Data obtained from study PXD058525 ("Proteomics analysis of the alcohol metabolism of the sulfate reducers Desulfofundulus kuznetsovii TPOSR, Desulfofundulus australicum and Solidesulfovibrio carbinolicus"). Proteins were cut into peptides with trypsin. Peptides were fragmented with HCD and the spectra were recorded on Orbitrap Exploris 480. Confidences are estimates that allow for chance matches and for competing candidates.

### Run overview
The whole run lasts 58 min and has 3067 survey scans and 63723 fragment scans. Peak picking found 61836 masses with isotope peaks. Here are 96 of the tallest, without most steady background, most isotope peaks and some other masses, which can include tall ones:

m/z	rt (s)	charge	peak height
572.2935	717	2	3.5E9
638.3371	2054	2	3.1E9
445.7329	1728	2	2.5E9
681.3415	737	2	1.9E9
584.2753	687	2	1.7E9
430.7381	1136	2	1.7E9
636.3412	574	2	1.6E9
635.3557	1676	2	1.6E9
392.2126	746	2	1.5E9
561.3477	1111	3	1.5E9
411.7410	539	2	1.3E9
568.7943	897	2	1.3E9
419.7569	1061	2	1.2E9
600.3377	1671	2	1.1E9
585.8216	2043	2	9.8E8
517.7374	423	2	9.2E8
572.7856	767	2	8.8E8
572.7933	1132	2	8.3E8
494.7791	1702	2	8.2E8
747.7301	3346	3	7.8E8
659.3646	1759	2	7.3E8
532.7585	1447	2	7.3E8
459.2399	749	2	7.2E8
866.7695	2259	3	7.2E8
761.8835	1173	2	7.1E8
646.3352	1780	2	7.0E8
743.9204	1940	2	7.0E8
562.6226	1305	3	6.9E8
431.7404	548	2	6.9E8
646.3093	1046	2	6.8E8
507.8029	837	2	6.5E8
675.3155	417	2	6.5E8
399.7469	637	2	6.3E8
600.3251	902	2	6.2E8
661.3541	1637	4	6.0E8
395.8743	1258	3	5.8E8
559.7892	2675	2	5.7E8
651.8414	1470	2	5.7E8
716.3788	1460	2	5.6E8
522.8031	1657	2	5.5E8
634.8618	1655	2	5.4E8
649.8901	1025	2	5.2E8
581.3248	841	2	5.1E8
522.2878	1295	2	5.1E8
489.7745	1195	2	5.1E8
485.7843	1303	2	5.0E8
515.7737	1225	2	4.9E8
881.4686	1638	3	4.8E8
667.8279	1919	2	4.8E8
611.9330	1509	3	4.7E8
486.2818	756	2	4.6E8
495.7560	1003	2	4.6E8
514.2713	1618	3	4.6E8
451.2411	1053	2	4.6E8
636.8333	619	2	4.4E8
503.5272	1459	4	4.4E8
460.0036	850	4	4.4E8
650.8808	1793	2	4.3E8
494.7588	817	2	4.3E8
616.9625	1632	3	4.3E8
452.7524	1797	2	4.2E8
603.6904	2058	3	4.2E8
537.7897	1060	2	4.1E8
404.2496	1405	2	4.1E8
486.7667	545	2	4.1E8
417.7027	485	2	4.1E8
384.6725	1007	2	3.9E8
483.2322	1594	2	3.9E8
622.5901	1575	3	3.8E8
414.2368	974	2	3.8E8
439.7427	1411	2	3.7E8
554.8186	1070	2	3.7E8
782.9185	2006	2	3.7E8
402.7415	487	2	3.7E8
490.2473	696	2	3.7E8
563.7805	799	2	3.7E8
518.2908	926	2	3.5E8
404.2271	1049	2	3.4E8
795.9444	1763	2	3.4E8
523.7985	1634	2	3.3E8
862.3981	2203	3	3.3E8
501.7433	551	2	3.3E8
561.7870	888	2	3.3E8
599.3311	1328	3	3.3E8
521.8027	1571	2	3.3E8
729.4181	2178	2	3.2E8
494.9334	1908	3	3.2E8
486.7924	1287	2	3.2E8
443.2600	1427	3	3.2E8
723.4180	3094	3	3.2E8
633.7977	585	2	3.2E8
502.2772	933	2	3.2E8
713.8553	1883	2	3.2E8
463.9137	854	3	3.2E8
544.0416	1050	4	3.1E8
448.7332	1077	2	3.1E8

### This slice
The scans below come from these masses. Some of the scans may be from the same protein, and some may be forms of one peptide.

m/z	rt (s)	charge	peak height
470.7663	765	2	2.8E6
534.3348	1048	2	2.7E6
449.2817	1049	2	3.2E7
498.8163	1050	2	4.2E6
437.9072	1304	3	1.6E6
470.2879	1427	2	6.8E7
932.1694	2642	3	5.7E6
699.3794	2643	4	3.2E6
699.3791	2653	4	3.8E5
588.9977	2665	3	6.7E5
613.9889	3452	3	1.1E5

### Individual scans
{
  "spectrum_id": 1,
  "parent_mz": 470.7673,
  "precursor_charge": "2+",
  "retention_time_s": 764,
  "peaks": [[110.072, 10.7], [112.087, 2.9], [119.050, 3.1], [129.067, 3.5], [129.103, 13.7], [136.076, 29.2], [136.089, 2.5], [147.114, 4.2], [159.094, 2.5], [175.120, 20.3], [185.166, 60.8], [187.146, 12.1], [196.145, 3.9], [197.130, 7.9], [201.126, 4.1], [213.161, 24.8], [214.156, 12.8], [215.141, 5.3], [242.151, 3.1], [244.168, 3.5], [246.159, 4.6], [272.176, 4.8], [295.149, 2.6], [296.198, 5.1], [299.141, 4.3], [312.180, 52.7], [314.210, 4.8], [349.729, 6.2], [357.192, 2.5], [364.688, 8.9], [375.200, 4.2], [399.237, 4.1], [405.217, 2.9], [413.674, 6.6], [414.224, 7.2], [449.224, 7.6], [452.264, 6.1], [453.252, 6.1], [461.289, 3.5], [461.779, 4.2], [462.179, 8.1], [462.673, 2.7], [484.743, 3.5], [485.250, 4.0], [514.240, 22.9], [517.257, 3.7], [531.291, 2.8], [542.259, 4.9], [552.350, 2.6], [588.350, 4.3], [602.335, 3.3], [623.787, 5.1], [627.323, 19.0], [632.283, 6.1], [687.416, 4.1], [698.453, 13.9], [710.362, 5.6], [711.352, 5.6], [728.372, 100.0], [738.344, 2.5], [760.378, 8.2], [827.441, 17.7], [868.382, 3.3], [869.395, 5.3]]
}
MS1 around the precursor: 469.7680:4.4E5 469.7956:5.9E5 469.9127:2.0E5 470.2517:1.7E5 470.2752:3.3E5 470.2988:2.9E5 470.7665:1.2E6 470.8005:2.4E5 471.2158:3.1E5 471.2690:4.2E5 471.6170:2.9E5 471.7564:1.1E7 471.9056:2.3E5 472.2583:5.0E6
Sequences that fit:
  IVTLSDHR, high
Assigned peaks: 728.372 = y6, 185.166 = a2, 312.180 = y2, 213.161 = b2, 514.240 = y4, 175.120 = y1, 627.323 = y5, 827.441 = y7, 187.146 = int. TL-CO, 110.072 = Imm-H, 364.688 = y6(2+), 197.130 = int. TL-H2O, 414.224 = y7(2+), 711.352 = y6-NH3, 710.362 = y6-H2O, 215.141 = int. TL, 296.198 = b3-H2O, 314.210 = b3, 201.126 = int. VT, 112.087 = Imm-R-NH3, 405.217 = y7-H2O(2+), 295.149 = y2-NH3

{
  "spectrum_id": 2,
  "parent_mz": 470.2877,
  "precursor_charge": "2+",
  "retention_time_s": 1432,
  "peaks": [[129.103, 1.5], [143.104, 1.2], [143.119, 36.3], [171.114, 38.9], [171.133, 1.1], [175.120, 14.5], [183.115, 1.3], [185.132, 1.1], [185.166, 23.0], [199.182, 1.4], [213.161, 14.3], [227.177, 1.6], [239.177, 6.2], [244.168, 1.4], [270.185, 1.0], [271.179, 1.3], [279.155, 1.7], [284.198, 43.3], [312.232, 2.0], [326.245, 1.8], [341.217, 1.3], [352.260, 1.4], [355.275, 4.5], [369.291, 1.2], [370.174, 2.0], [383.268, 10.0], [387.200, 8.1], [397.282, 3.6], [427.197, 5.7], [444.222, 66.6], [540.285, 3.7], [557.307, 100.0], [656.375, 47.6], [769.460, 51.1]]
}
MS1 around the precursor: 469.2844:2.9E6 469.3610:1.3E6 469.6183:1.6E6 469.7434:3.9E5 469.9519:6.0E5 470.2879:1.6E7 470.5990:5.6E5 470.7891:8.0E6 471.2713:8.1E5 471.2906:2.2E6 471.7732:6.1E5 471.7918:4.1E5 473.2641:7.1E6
Sequences that fit:
  AVLVLGPDR, high
Assigned peaks: 557.307 = y5, 444.222 = y4, 769.460 = y7, 656.375 = y6, 284.198 = b3, 171.114 = b2, 143.119 = a2, 185.166 = int. VL-CO, 175.120 = y1, 213.161 = int. VL, 383.268 = b4, 387.200 = y3, 427.197 = y4-NH3, 355.275 = a4, 540.285 = y5-NH3, 312.232 = int. VLV, 370.174 = y3-NH3, 326.245 = int. LVL, 279.155 = y5(2+), 270.185 = int. VLG

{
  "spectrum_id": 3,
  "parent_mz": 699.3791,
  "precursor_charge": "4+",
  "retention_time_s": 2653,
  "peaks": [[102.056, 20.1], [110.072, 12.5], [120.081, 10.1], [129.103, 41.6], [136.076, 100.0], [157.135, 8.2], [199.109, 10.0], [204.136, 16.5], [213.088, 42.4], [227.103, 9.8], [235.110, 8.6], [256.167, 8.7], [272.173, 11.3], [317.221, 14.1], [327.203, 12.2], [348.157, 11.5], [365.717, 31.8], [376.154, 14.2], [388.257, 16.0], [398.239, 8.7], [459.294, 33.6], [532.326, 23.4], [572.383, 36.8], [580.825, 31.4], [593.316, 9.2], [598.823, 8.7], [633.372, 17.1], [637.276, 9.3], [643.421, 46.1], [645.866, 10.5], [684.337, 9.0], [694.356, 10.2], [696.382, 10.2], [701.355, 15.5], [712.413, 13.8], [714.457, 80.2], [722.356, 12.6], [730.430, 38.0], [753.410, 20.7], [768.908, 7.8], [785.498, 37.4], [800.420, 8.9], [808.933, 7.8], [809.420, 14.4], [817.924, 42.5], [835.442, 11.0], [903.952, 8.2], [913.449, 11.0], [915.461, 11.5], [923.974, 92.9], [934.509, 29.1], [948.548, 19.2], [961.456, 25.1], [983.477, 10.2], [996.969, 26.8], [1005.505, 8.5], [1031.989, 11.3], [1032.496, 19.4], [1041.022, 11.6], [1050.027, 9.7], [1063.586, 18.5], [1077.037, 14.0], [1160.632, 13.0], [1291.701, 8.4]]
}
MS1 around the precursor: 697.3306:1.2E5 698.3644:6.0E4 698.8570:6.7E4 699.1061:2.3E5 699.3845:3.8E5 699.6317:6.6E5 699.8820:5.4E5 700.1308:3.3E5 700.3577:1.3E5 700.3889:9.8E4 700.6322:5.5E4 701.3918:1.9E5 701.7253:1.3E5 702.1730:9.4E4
Sequences that fit:
  KVAYMELVKEVTNEPDYAAALAALGK, high
Assigned peaks: 136.076 = Imm-Y, 923.974 = b16(2+), 714.457 = y8, 643.421 = y7, 817.924 = b14(2+), 213.088 = int. PD, 129.103 = y1-H2O, 785.498 = y9, 572.383 = y6, 459.294 = y5, 580.825 = y12(2+), 934.509 = b8, 753.410 = b13(2+), 102.056 = Imm-E, 1032.496 = b18-NH3(2+), 948.548 = y10, 1063.586 = y11, 204.136 = y2, 388.257 = y4, 809.420 = b14-NH3(2+), 376.154 = int. PDY, 317.221 = y3, 1160.632 = y12, 722.356 = b6, 327.203 = int. AAAL, 1041.022 = b18(2+), 915.461 = b16-NH3(2+), 835.442 = b7, 645.866 = b11(2+), 696.382 = b12(2+), 694.356 = b18(3+), 199.109 = int. EP-CO, 227.103 = int. EP, 593.316 = b5, 256.167 = int. AAL, 235.110 = int. AY, 1005.505 = b17(2+), 808.933 = b14-H2O(2+)

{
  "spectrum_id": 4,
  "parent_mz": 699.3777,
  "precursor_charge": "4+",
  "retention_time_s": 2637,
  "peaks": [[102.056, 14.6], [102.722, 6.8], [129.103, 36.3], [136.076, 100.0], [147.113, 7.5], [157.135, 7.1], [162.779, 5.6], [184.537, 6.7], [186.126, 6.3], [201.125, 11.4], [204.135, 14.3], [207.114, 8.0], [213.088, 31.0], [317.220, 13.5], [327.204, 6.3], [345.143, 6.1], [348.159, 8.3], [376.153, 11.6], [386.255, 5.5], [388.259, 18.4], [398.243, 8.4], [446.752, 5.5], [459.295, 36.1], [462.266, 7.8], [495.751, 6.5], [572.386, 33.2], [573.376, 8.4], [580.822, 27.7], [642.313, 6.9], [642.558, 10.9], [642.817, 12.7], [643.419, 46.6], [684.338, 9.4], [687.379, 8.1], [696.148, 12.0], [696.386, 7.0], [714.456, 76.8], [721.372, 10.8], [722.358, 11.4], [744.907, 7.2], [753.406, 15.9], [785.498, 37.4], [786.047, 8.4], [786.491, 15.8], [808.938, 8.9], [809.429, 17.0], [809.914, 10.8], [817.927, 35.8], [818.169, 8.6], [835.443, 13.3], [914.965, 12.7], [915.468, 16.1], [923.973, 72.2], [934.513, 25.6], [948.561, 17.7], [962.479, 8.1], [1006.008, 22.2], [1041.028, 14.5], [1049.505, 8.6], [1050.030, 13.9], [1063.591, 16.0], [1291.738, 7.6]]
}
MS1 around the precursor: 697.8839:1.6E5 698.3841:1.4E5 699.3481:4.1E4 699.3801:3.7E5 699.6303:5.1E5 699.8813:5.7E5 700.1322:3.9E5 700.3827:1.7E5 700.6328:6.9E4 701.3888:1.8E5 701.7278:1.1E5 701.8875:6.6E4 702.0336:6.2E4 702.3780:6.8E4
Same precursor as scan 3 and at about the same time. The peaks in common include scan 3's y5, y6, y7, y8, y9, y10, y11 and y12(2+).
Sequences that fit:
  KVAYMELVKEVTNEPDYAAALAALGK, high
Assigned peaks: 136.076 = Imm-Y, 714.456 = y8, 923.973 = b16(2+), 643.419 = y7, 785.498 = y9, 129.103 = y1-H2O, 459.295 = y5, 817.927 = b14(2+), 572.386 = y6, 213.088 = int. PD, 580.822 = y12(2+), 934.513 = b8, 388.259 = y4, 948.561 = y10, 809.429 = b14-NH3(2+), 915.468 = b16-NH3(2+), 1063.591 = y11, 753.406 = b13(2+), 102.056 = Imm-E, 1041.028 = b18(2+), 204.135 = y2, 317.220 = y3, 835.443 = b7, 914.965 = b16-H2O(2+), 376.153 = int. PDY, 722.358 = b6, 201.125 = int. VT, 808.938 = b14-H2O(2+), 687.379 = b12-H2O(2+), 462.266 = b4, 147.113 = y1, 744.907 = b13-NH3(2+), 696.386 = b12(2+), 327.204 = int. AAAL, 186.126 = y2-H2O, 345.143 = int. TNE

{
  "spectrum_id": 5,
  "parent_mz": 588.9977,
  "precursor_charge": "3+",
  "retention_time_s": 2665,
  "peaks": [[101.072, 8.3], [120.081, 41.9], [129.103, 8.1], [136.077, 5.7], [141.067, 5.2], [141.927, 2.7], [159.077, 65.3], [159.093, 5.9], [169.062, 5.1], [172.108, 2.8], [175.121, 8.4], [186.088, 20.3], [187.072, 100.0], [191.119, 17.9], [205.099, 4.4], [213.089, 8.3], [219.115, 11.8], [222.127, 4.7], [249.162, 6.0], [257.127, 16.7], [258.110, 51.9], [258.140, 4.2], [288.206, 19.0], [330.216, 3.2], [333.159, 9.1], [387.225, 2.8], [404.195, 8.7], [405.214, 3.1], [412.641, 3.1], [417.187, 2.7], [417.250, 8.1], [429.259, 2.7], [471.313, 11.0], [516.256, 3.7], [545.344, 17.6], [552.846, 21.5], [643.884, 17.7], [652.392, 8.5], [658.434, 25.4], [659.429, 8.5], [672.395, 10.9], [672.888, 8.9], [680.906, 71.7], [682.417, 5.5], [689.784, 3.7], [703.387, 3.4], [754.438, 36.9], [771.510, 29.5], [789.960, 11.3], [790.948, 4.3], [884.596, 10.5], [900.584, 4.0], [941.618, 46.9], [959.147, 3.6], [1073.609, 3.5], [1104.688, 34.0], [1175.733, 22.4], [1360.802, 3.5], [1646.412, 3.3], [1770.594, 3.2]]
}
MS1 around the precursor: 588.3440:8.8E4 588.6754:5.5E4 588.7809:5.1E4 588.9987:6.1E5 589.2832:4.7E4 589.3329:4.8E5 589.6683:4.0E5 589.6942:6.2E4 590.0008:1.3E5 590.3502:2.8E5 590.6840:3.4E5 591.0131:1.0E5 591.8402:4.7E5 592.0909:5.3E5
Sequences that fit:
  DAAFGQAYGLLIKELR, high
Assigned peaks: 187.072 = b2, 680.906 = y12(2+), 159.077 = a2, 258.110 = b3, 941.618 = y8, 120.081 = Imm-F, 754.438 = y13(2+), 1104.688 = y9, 771.510 = y6, 658.434 = y5, 1175.733 = y10, 552.846 = y9(2+), 186.088 = int. GQ, 288.206 = y2, 191.119 = int. AF-CO, 643.884 = y11-NH3(2+), 545.344 = y4, 257.127 = int. GQA, 219.115 = int. AF, 789.960 = y14(2+), 471.313 = y8(2+), 672.395 = y12-NH3(2+), 884.596 = y7, 333.159 = int. FGQ, 404.195 = int. AFGQ, 652.392 = y11(2+), 175.121 = y1, 101.072 = Imm-Q, 417.250 = y3, 136.077 = Imm-Y, 169.062 = b2-H2O, 205.099 = int. FG, 1360.802 = y12, 405.214 = int. AYGL

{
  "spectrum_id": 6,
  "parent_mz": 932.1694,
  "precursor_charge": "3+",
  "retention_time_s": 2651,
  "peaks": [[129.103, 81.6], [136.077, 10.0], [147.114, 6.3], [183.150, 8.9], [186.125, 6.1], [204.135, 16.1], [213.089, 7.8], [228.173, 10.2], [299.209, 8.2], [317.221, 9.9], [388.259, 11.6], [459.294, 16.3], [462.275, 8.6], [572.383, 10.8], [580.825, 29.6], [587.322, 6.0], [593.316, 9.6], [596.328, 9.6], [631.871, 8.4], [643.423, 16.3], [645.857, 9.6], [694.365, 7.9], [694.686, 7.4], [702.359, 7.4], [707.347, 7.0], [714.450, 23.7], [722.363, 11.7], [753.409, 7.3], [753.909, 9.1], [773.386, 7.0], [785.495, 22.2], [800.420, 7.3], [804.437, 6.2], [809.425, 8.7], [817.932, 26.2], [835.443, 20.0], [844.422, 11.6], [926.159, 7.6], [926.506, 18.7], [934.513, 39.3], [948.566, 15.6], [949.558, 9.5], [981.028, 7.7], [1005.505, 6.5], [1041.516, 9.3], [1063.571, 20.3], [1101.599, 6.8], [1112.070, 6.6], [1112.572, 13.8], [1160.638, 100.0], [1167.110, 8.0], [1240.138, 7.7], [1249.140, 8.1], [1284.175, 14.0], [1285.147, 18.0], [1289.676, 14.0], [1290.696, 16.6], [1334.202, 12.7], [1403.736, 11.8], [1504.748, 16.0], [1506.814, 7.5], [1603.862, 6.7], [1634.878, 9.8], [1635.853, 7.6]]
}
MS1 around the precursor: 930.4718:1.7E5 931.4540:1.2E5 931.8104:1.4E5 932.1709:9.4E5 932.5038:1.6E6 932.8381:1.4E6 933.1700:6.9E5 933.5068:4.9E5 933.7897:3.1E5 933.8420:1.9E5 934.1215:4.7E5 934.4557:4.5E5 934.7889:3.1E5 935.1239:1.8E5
The same neutral mass as scan 3, at another charge and at about the same time. The peaks in common include scan 3's y6, y7, y8, y9, y10, y11, y12 and y12(2+).
Sequences that fit:
  KVAYMELVKEVTNEPDYAAALAALGK, high
Assigned peaks: 1160.638 = y12, 129.103 = y1-H2O, 934.513 = b8, 580.825 = y12(2+), 817.932 = b14(2+), 714.450 = y8, 785.495 = y9, 1063.571 = y11, 835.443 = b7, 926.506 = p-NH3(3+), 1290.696 = b11, 459.294 = y5, 643.423 = y7, 204.135 = y2, 1504.748 = y15, 948.566 = y10, 1289.676 = y13, 1284.175 = y24(2+), 1112.572 = b20(2+) isotope, 1403.736 = y14, 722.363 = b6, 388.259 = y4, 572.383 = y6, 228.173 = b2, 136.077 = Imm-Y, 317.221 = y3, 1634.878 = b14, 645.857 = b11(2+), 596.328 = b10(2+), 593.316 = b5, 753.909 = b13(2+) isotope, 809.425 = b14-NH3(2+), 462.275 = b4, 299.209 = b3, 1167.110 = y22(2+), 694.365 = a6, 213.089 = int. PD, 1240.138 = y23-NH3(2+), 926.159 = p-H2O(3+), 702.359 = y14(2+), 753.409 = b13(2+), 1101.599 = y21(2+), 1603.862 = y16, 1112.070 = b20(2+), 1005.505 = b17(2+), 147.114 = y1, 186.125 = y2-H2O, 587.322 = b10-H2O(2+)

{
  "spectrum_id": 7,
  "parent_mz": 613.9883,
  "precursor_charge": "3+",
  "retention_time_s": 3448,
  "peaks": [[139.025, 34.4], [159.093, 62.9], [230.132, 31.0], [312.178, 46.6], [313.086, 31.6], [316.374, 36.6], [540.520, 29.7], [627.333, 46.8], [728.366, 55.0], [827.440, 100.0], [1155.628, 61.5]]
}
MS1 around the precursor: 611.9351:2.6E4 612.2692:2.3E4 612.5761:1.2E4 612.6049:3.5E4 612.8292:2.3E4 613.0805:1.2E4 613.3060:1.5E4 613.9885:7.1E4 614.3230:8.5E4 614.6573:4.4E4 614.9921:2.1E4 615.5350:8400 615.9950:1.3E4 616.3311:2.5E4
Against scan 1, this peptide measures about 899.42 Da heavier. The peaks in common include scan 1's y2, y5, y6 and y7.
Sequences that fit:
  WAEAAGVTNIVTLSDHR, fairly high
Assigned peaks: 827.440 = y7, 159.093 = Imm-W, 1155.628 = y10, 728.366 = y6, 627.333 = y5, 312.178 = y2, 230.132 = a2

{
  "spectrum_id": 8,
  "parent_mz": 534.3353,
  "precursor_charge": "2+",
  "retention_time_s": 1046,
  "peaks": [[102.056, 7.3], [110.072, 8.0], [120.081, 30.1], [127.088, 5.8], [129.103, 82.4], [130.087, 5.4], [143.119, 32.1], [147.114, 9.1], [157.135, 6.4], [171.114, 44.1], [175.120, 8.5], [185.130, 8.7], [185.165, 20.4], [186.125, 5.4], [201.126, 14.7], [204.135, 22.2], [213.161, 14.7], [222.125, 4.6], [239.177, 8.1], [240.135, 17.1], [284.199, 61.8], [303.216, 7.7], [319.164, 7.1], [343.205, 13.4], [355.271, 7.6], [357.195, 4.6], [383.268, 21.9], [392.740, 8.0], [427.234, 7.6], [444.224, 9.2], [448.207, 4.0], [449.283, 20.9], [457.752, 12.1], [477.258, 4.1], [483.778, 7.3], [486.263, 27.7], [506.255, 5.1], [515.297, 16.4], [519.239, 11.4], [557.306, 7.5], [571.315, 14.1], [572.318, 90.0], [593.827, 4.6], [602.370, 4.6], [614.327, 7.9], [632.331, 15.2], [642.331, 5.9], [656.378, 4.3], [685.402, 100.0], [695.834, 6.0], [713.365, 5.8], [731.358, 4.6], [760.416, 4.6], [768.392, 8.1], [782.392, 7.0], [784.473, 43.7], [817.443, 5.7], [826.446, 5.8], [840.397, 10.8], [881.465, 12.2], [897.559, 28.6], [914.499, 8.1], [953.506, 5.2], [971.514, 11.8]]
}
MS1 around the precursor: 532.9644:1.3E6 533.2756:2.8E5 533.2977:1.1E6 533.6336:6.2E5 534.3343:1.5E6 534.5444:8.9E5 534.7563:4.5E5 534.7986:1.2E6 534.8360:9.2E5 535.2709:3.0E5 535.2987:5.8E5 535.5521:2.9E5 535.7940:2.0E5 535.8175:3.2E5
Compared with scan 2, this peptide measures about 128.10 Da heavier. Shared peaks include scan 2's b2, b3 and b4. Moved by the same mass, divided by the ion's charge: that scan's y1 to 303.216 (y2 here), y3 to 515.297 (y4 here), y4 to 572.318 (y5 here), y5 to 685.402 (y6 here), y5(2+) to 343.205 (y6(2+) here).
Sequences that fit:
  AVLVLGPDRK, high
Assigned peaks: 685.402 = y6, 572.318 = y5, 129.103 = y1-H2O, 284.199 = b3, 171.114 = b2, 784.473 = y7, 143.119 = a2, 897.559 = y8, 383.268 = b4, 449.283 = y8(2+), 185.165 = int. VL-CO, 515.297 = y4, 213.161 = int. VL, 343.205 = y6(2+), 147.114 = y1, 392.740 = y7(2+), 303.216 = y2, 355.271 = a4, 130.087 = y1-NH3

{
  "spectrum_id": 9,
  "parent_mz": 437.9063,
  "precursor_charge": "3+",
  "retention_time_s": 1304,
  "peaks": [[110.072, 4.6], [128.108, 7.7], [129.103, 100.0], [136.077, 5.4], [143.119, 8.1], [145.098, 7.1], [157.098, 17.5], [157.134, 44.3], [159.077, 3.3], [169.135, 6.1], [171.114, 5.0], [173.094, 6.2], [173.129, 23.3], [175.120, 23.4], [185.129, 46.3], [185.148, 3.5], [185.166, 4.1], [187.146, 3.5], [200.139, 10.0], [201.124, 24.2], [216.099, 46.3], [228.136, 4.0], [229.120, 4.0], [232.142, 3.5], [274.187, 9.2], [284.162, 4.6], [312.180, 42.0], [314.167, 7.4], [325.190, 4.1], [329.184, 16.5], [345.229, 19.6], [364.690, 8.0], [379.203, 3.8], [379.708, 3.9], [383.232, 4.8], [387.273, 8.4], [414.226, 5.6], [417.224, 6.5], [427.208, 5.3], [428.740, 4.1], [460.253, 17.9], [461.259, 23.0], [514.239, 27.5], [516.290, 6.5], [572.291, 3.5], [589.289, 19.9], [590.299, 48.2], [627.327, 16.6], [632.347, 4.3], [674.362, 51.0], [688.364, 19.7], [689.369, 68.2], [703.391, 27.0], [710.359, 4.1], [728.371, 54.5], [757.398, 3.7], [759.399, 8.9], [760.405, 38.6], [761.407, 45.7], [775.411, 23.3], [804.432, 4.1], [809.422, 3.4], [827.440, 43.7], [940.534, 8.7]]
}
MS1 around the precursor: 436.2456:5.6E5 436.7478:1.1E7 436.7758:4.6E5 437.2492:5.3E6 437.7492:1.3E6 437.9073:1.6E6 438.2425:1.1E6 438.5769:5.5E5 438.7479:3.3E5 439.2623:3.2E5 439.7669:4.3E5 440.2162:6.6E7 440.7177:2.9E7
Compared with scan 1, the neutral mass is about 371.18 Da heavier. Recurring here: that scan's y1, y2, y4, y5, y6, y6(2+), y7 and y7(2+).
Sequences that fit:
  GVTNIVTLSDHR, high
Assigned peaks: 129.103 = a2, 728.371 = y6, 827.440 = y7, 312.180 = y2, 514.239 = y4, 175.120 = y1, 157.098 = b2, 627.327 = y5, 329.184 = int. TNI, 940.534 = y8, 364.690 = y6(2+), 314.167 = y5(2+), 414.226 = y7(2+), 427.208 = y3, 110.072 = Imm-H, 710.359 = y6-H2O, 809.422 = y7-H2O

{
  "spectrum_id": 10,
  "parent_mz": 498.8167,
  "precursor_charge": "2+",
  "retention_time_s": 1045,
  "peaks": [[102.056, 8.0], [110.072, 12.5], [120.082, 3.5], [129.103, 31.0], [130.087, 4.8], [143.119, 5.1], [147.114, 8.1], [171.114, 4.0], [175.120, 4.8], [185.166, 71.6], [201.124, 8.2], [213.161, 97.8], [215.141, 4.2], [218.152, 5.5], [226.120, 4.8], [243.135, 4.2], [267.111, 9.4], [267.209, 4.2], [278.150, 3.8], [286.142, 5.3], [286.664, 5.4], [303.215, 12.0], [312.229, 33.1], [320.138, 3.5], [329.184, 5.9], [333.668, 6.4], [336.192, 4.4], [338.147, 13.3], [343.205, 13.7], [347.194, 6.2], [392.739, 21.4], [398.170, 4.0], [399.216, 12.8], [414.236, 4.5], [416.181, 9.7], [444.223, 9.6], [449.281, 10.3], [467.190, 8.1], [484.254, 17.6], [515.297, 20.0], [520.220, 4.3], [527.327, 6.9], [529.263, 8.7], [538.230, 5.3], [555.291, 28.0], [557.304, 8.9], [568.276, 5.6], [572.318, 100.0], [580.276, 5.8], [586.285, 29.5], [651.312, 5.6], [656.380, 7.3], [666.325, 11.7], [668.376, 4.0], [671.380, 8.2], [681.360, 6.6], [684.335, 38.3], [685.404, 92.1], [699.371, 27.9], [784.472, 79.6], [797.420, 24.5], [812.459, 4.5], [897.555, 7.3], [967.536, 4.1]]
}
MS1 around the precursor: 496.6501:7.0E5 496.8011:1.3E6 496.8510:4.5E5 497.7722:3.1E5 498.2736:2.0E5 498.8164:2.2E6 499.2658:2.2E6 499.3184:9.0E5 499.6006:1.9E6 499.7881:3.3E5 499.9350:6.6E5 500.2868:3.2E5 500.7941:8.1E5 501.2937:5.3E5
Against scan 8, the neutral mass is about 71.04 Da lighter. Recurring here: that scan's y4, y5, y6, y6(2+), y7, y7(2+), y8 and y8(2+). Shifted by that mass: scan 8's b3 to 213.161 (b2 here), b4 to 312.229 (b3 here).
Sequences that fit:
  VLVLGPDRK, high
Assigned peaks: 572.318 = y5, 213.161 = b2, 685.404 = y6, 784.472 = y7, 185.166 = a2, 312.229 = b3, 129.103 = y1-H2O, 555.291 = y5-NH3, 392.739 = y7(2+), 515.297 = y4, 343.205 = y6(2+), 303.215 = y2, 449.281 = y8(2+), 147.114 = y1, 897.555 = y8, 286.664 = y5(2+), 143.119 = int. LG-CO, 130.087 = y1-NH3, 668.376 = y6-NH3, 171.114 = int. LG, 278.150 = y5-NH3(2+)

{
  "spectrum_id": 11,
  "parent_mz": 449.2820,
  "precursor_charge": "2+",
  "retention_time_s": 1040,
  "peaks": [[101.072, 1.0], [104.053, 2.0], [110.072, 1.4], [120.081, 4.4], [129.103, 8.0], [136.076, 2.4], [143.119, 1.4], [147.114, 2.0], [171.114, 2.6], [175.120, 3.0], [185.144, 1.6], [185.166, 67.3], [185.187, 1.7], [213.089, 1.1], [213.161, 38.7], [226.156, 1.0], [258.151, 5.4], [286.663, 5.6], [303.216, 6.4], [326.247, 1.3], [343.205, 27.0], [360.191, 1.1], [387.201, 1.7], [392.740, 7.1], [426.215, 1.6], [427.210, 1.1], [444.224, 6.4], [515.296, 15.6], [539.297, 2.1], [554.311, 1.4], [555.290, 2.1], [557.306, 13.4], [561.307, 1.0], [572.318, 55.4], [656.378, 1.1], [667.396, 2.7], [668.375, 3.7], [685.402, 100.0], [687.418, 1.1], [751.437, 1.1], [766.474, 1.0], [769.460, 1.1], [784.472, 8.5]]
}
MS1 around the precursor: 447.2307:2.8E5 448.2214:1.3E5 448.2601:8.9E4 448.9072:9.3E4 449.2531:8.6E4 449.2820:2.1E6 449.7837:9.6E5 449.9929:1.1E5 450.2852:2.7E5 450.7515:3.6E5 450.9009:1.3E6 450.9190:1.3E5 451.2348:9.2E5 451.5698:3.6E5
Compared with scan 10, this peptide measures about 99.07 Da lighter. The two peak together, so the shorter may have broken off the longer in the ion source. Shared peaks include that scan's y2, y4, y5, y5(2+), y6, y6(2+), y7 and y7(2+). Moved by the same mass: scan 10's b3 to 213.161 (b2 here).
Sequences that fit:
  LVLGPDRK, high
Assigned peaks: 685.402 = y6, 185.166 = a2, 572.318 = y5, 213.161 = b2, 343.205 = y6(2+), 515.296 = y4, 784.472 = y7, 129.103 = y1-H2O, 392.740 = y7(2+), 303.216 = y2, 286.663 = y5(2+), 258.151 = y4(2+), 668.375 = y6-NH3, 667.396 = y6-H2O, 171.114 = int. LG, 555.290 = y5-NH3, 147.114 = y1, 426.215 = int. GPDR, 143.119 = int. LG-CO, 554.311 = y5-H2O, 326.247 = b3, 213.089 = int. PD

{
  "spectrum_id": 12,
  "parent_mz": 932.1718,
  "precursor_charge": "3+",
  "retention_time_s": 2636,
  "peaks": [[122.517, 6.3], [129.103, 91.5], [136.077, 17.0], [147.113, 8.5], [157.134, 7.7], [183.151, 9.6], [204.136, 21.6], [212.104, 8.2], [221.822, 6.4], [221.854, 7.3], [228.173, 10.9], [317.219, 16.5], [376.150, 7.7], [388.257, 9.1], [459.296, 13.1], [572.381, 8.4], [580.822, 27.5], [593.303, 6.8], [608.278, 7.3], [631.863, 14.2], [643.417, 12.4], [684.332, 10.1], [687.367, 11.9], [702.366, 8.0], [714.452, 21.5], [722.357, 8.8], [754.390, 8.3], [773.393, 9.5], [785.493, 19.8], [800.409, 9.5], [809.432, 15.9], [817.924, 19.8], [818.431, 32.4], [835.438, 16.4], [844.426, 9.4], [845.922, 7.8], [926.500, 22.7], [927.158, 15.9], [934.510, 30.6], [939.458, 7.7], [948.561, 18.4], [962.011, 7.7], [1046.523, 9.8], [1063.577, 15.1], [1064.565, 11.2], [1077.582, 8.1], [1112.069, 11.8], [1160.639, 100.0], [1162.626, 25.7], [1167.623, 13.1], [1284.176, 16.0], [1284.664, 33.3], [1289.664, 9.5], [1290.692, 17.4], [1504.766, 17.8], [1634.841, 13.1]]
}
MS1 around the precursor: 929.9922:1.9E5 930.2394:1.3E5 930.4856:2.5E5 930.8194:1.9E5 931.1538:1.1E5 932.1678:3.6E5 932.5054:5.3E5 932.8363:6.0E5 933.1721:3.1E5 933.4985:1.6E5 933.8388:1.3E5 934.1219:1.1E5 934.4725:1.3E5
The same neutral mass as scan 3, at another charge and at about the same time. Recurring here: scan 3's y6, y7, y8, y9, y10, y11, y12 and y12(2+).
Sequences that fit:
  KVAYMELVKEVTNEPDYAAALAALGK, high
Assigned peaks: 1160.639 = y12, 129.103 = y1-H2O, 818.431 = b14(2+) isotope, 934.510 = b8, 580.822 = y12(2+), 926.500 = p-NH3(3+), 204.136 = y2, 714.452 = y8, 785.493 = y9, 817.924 = b14(2+), 948.561 = y10, 1504.766 = y15, 1290.692 = b11, 136.077 = Imm-Y, 317.219 = y3, 835.438 = b7, 1284.176 = y24(2+), 1063.577 = y11, 1634.841 = b14, 459.296 = y5, 643.417 = y7, 687.367 = b12-H2O(2+), 1112.069 = b20(2+), 228.173 = b2, 1289.664 = y13, 388.257 = y4, 722.357 = b6, 147.113 = y1, 572.381 = y6, 702.366 = y14(2+), 376.150 = int. PDY, 593.303 = b5

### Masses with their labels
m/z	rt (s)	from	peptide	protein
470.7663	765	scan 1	IVTLSDHR	Thiol peroxidase (A0A4P6HS53)
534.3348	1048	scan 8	AVLVLGPDRK	Thiol peroxidase (A0A4P6HS53)
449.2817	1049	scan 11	LVLGPDRK	Thiol peroxidase (A0A4P6HS53)
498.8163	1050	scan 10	VLVLGPDRK	Thiol peroxidase (A0A4P6HS53)
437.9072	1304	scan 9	GVTNIVTLSDHR	Thiol peroxidase (A0A4P6HS53)
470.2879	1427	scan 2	AVLVLGPDR	Thiol peroxidase (A0A4P6HS53)
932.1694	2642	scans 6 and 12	KVAYMELVKEVTNEPDYAAALAALGK	Thiol peroxidase (A0A4P6HS53)
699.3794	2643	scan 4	KVAYMELVKEVTNEPDYAAALAALGK	Thiol peroxidase (A0A4P6HS53)
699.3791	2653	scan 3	KVAYMELVKEVTNEPDYAAALAALGK	Thiol peroxidase (A0A4P6HS53)
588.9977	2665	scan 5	DAAFGQAYGLLIKELR	Thiol peroxidase (A0A4P6HS53)
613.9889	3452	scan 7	WAEAAGVTNIVTLSDHR	Thiol peroxidase (A0A4P6HS53)

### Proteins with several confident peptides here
- Scans 1, 2, 3, 4, 5, 6, 7, 8, 9, 10, 11 and 12: 9 peptides of Thiol peroxidase (C3Y92_17905, A0A4P6HS53, Solidesulfovibrio carbinolicus). These scans cover residues 98-130 and 135-169 of its 171 residues.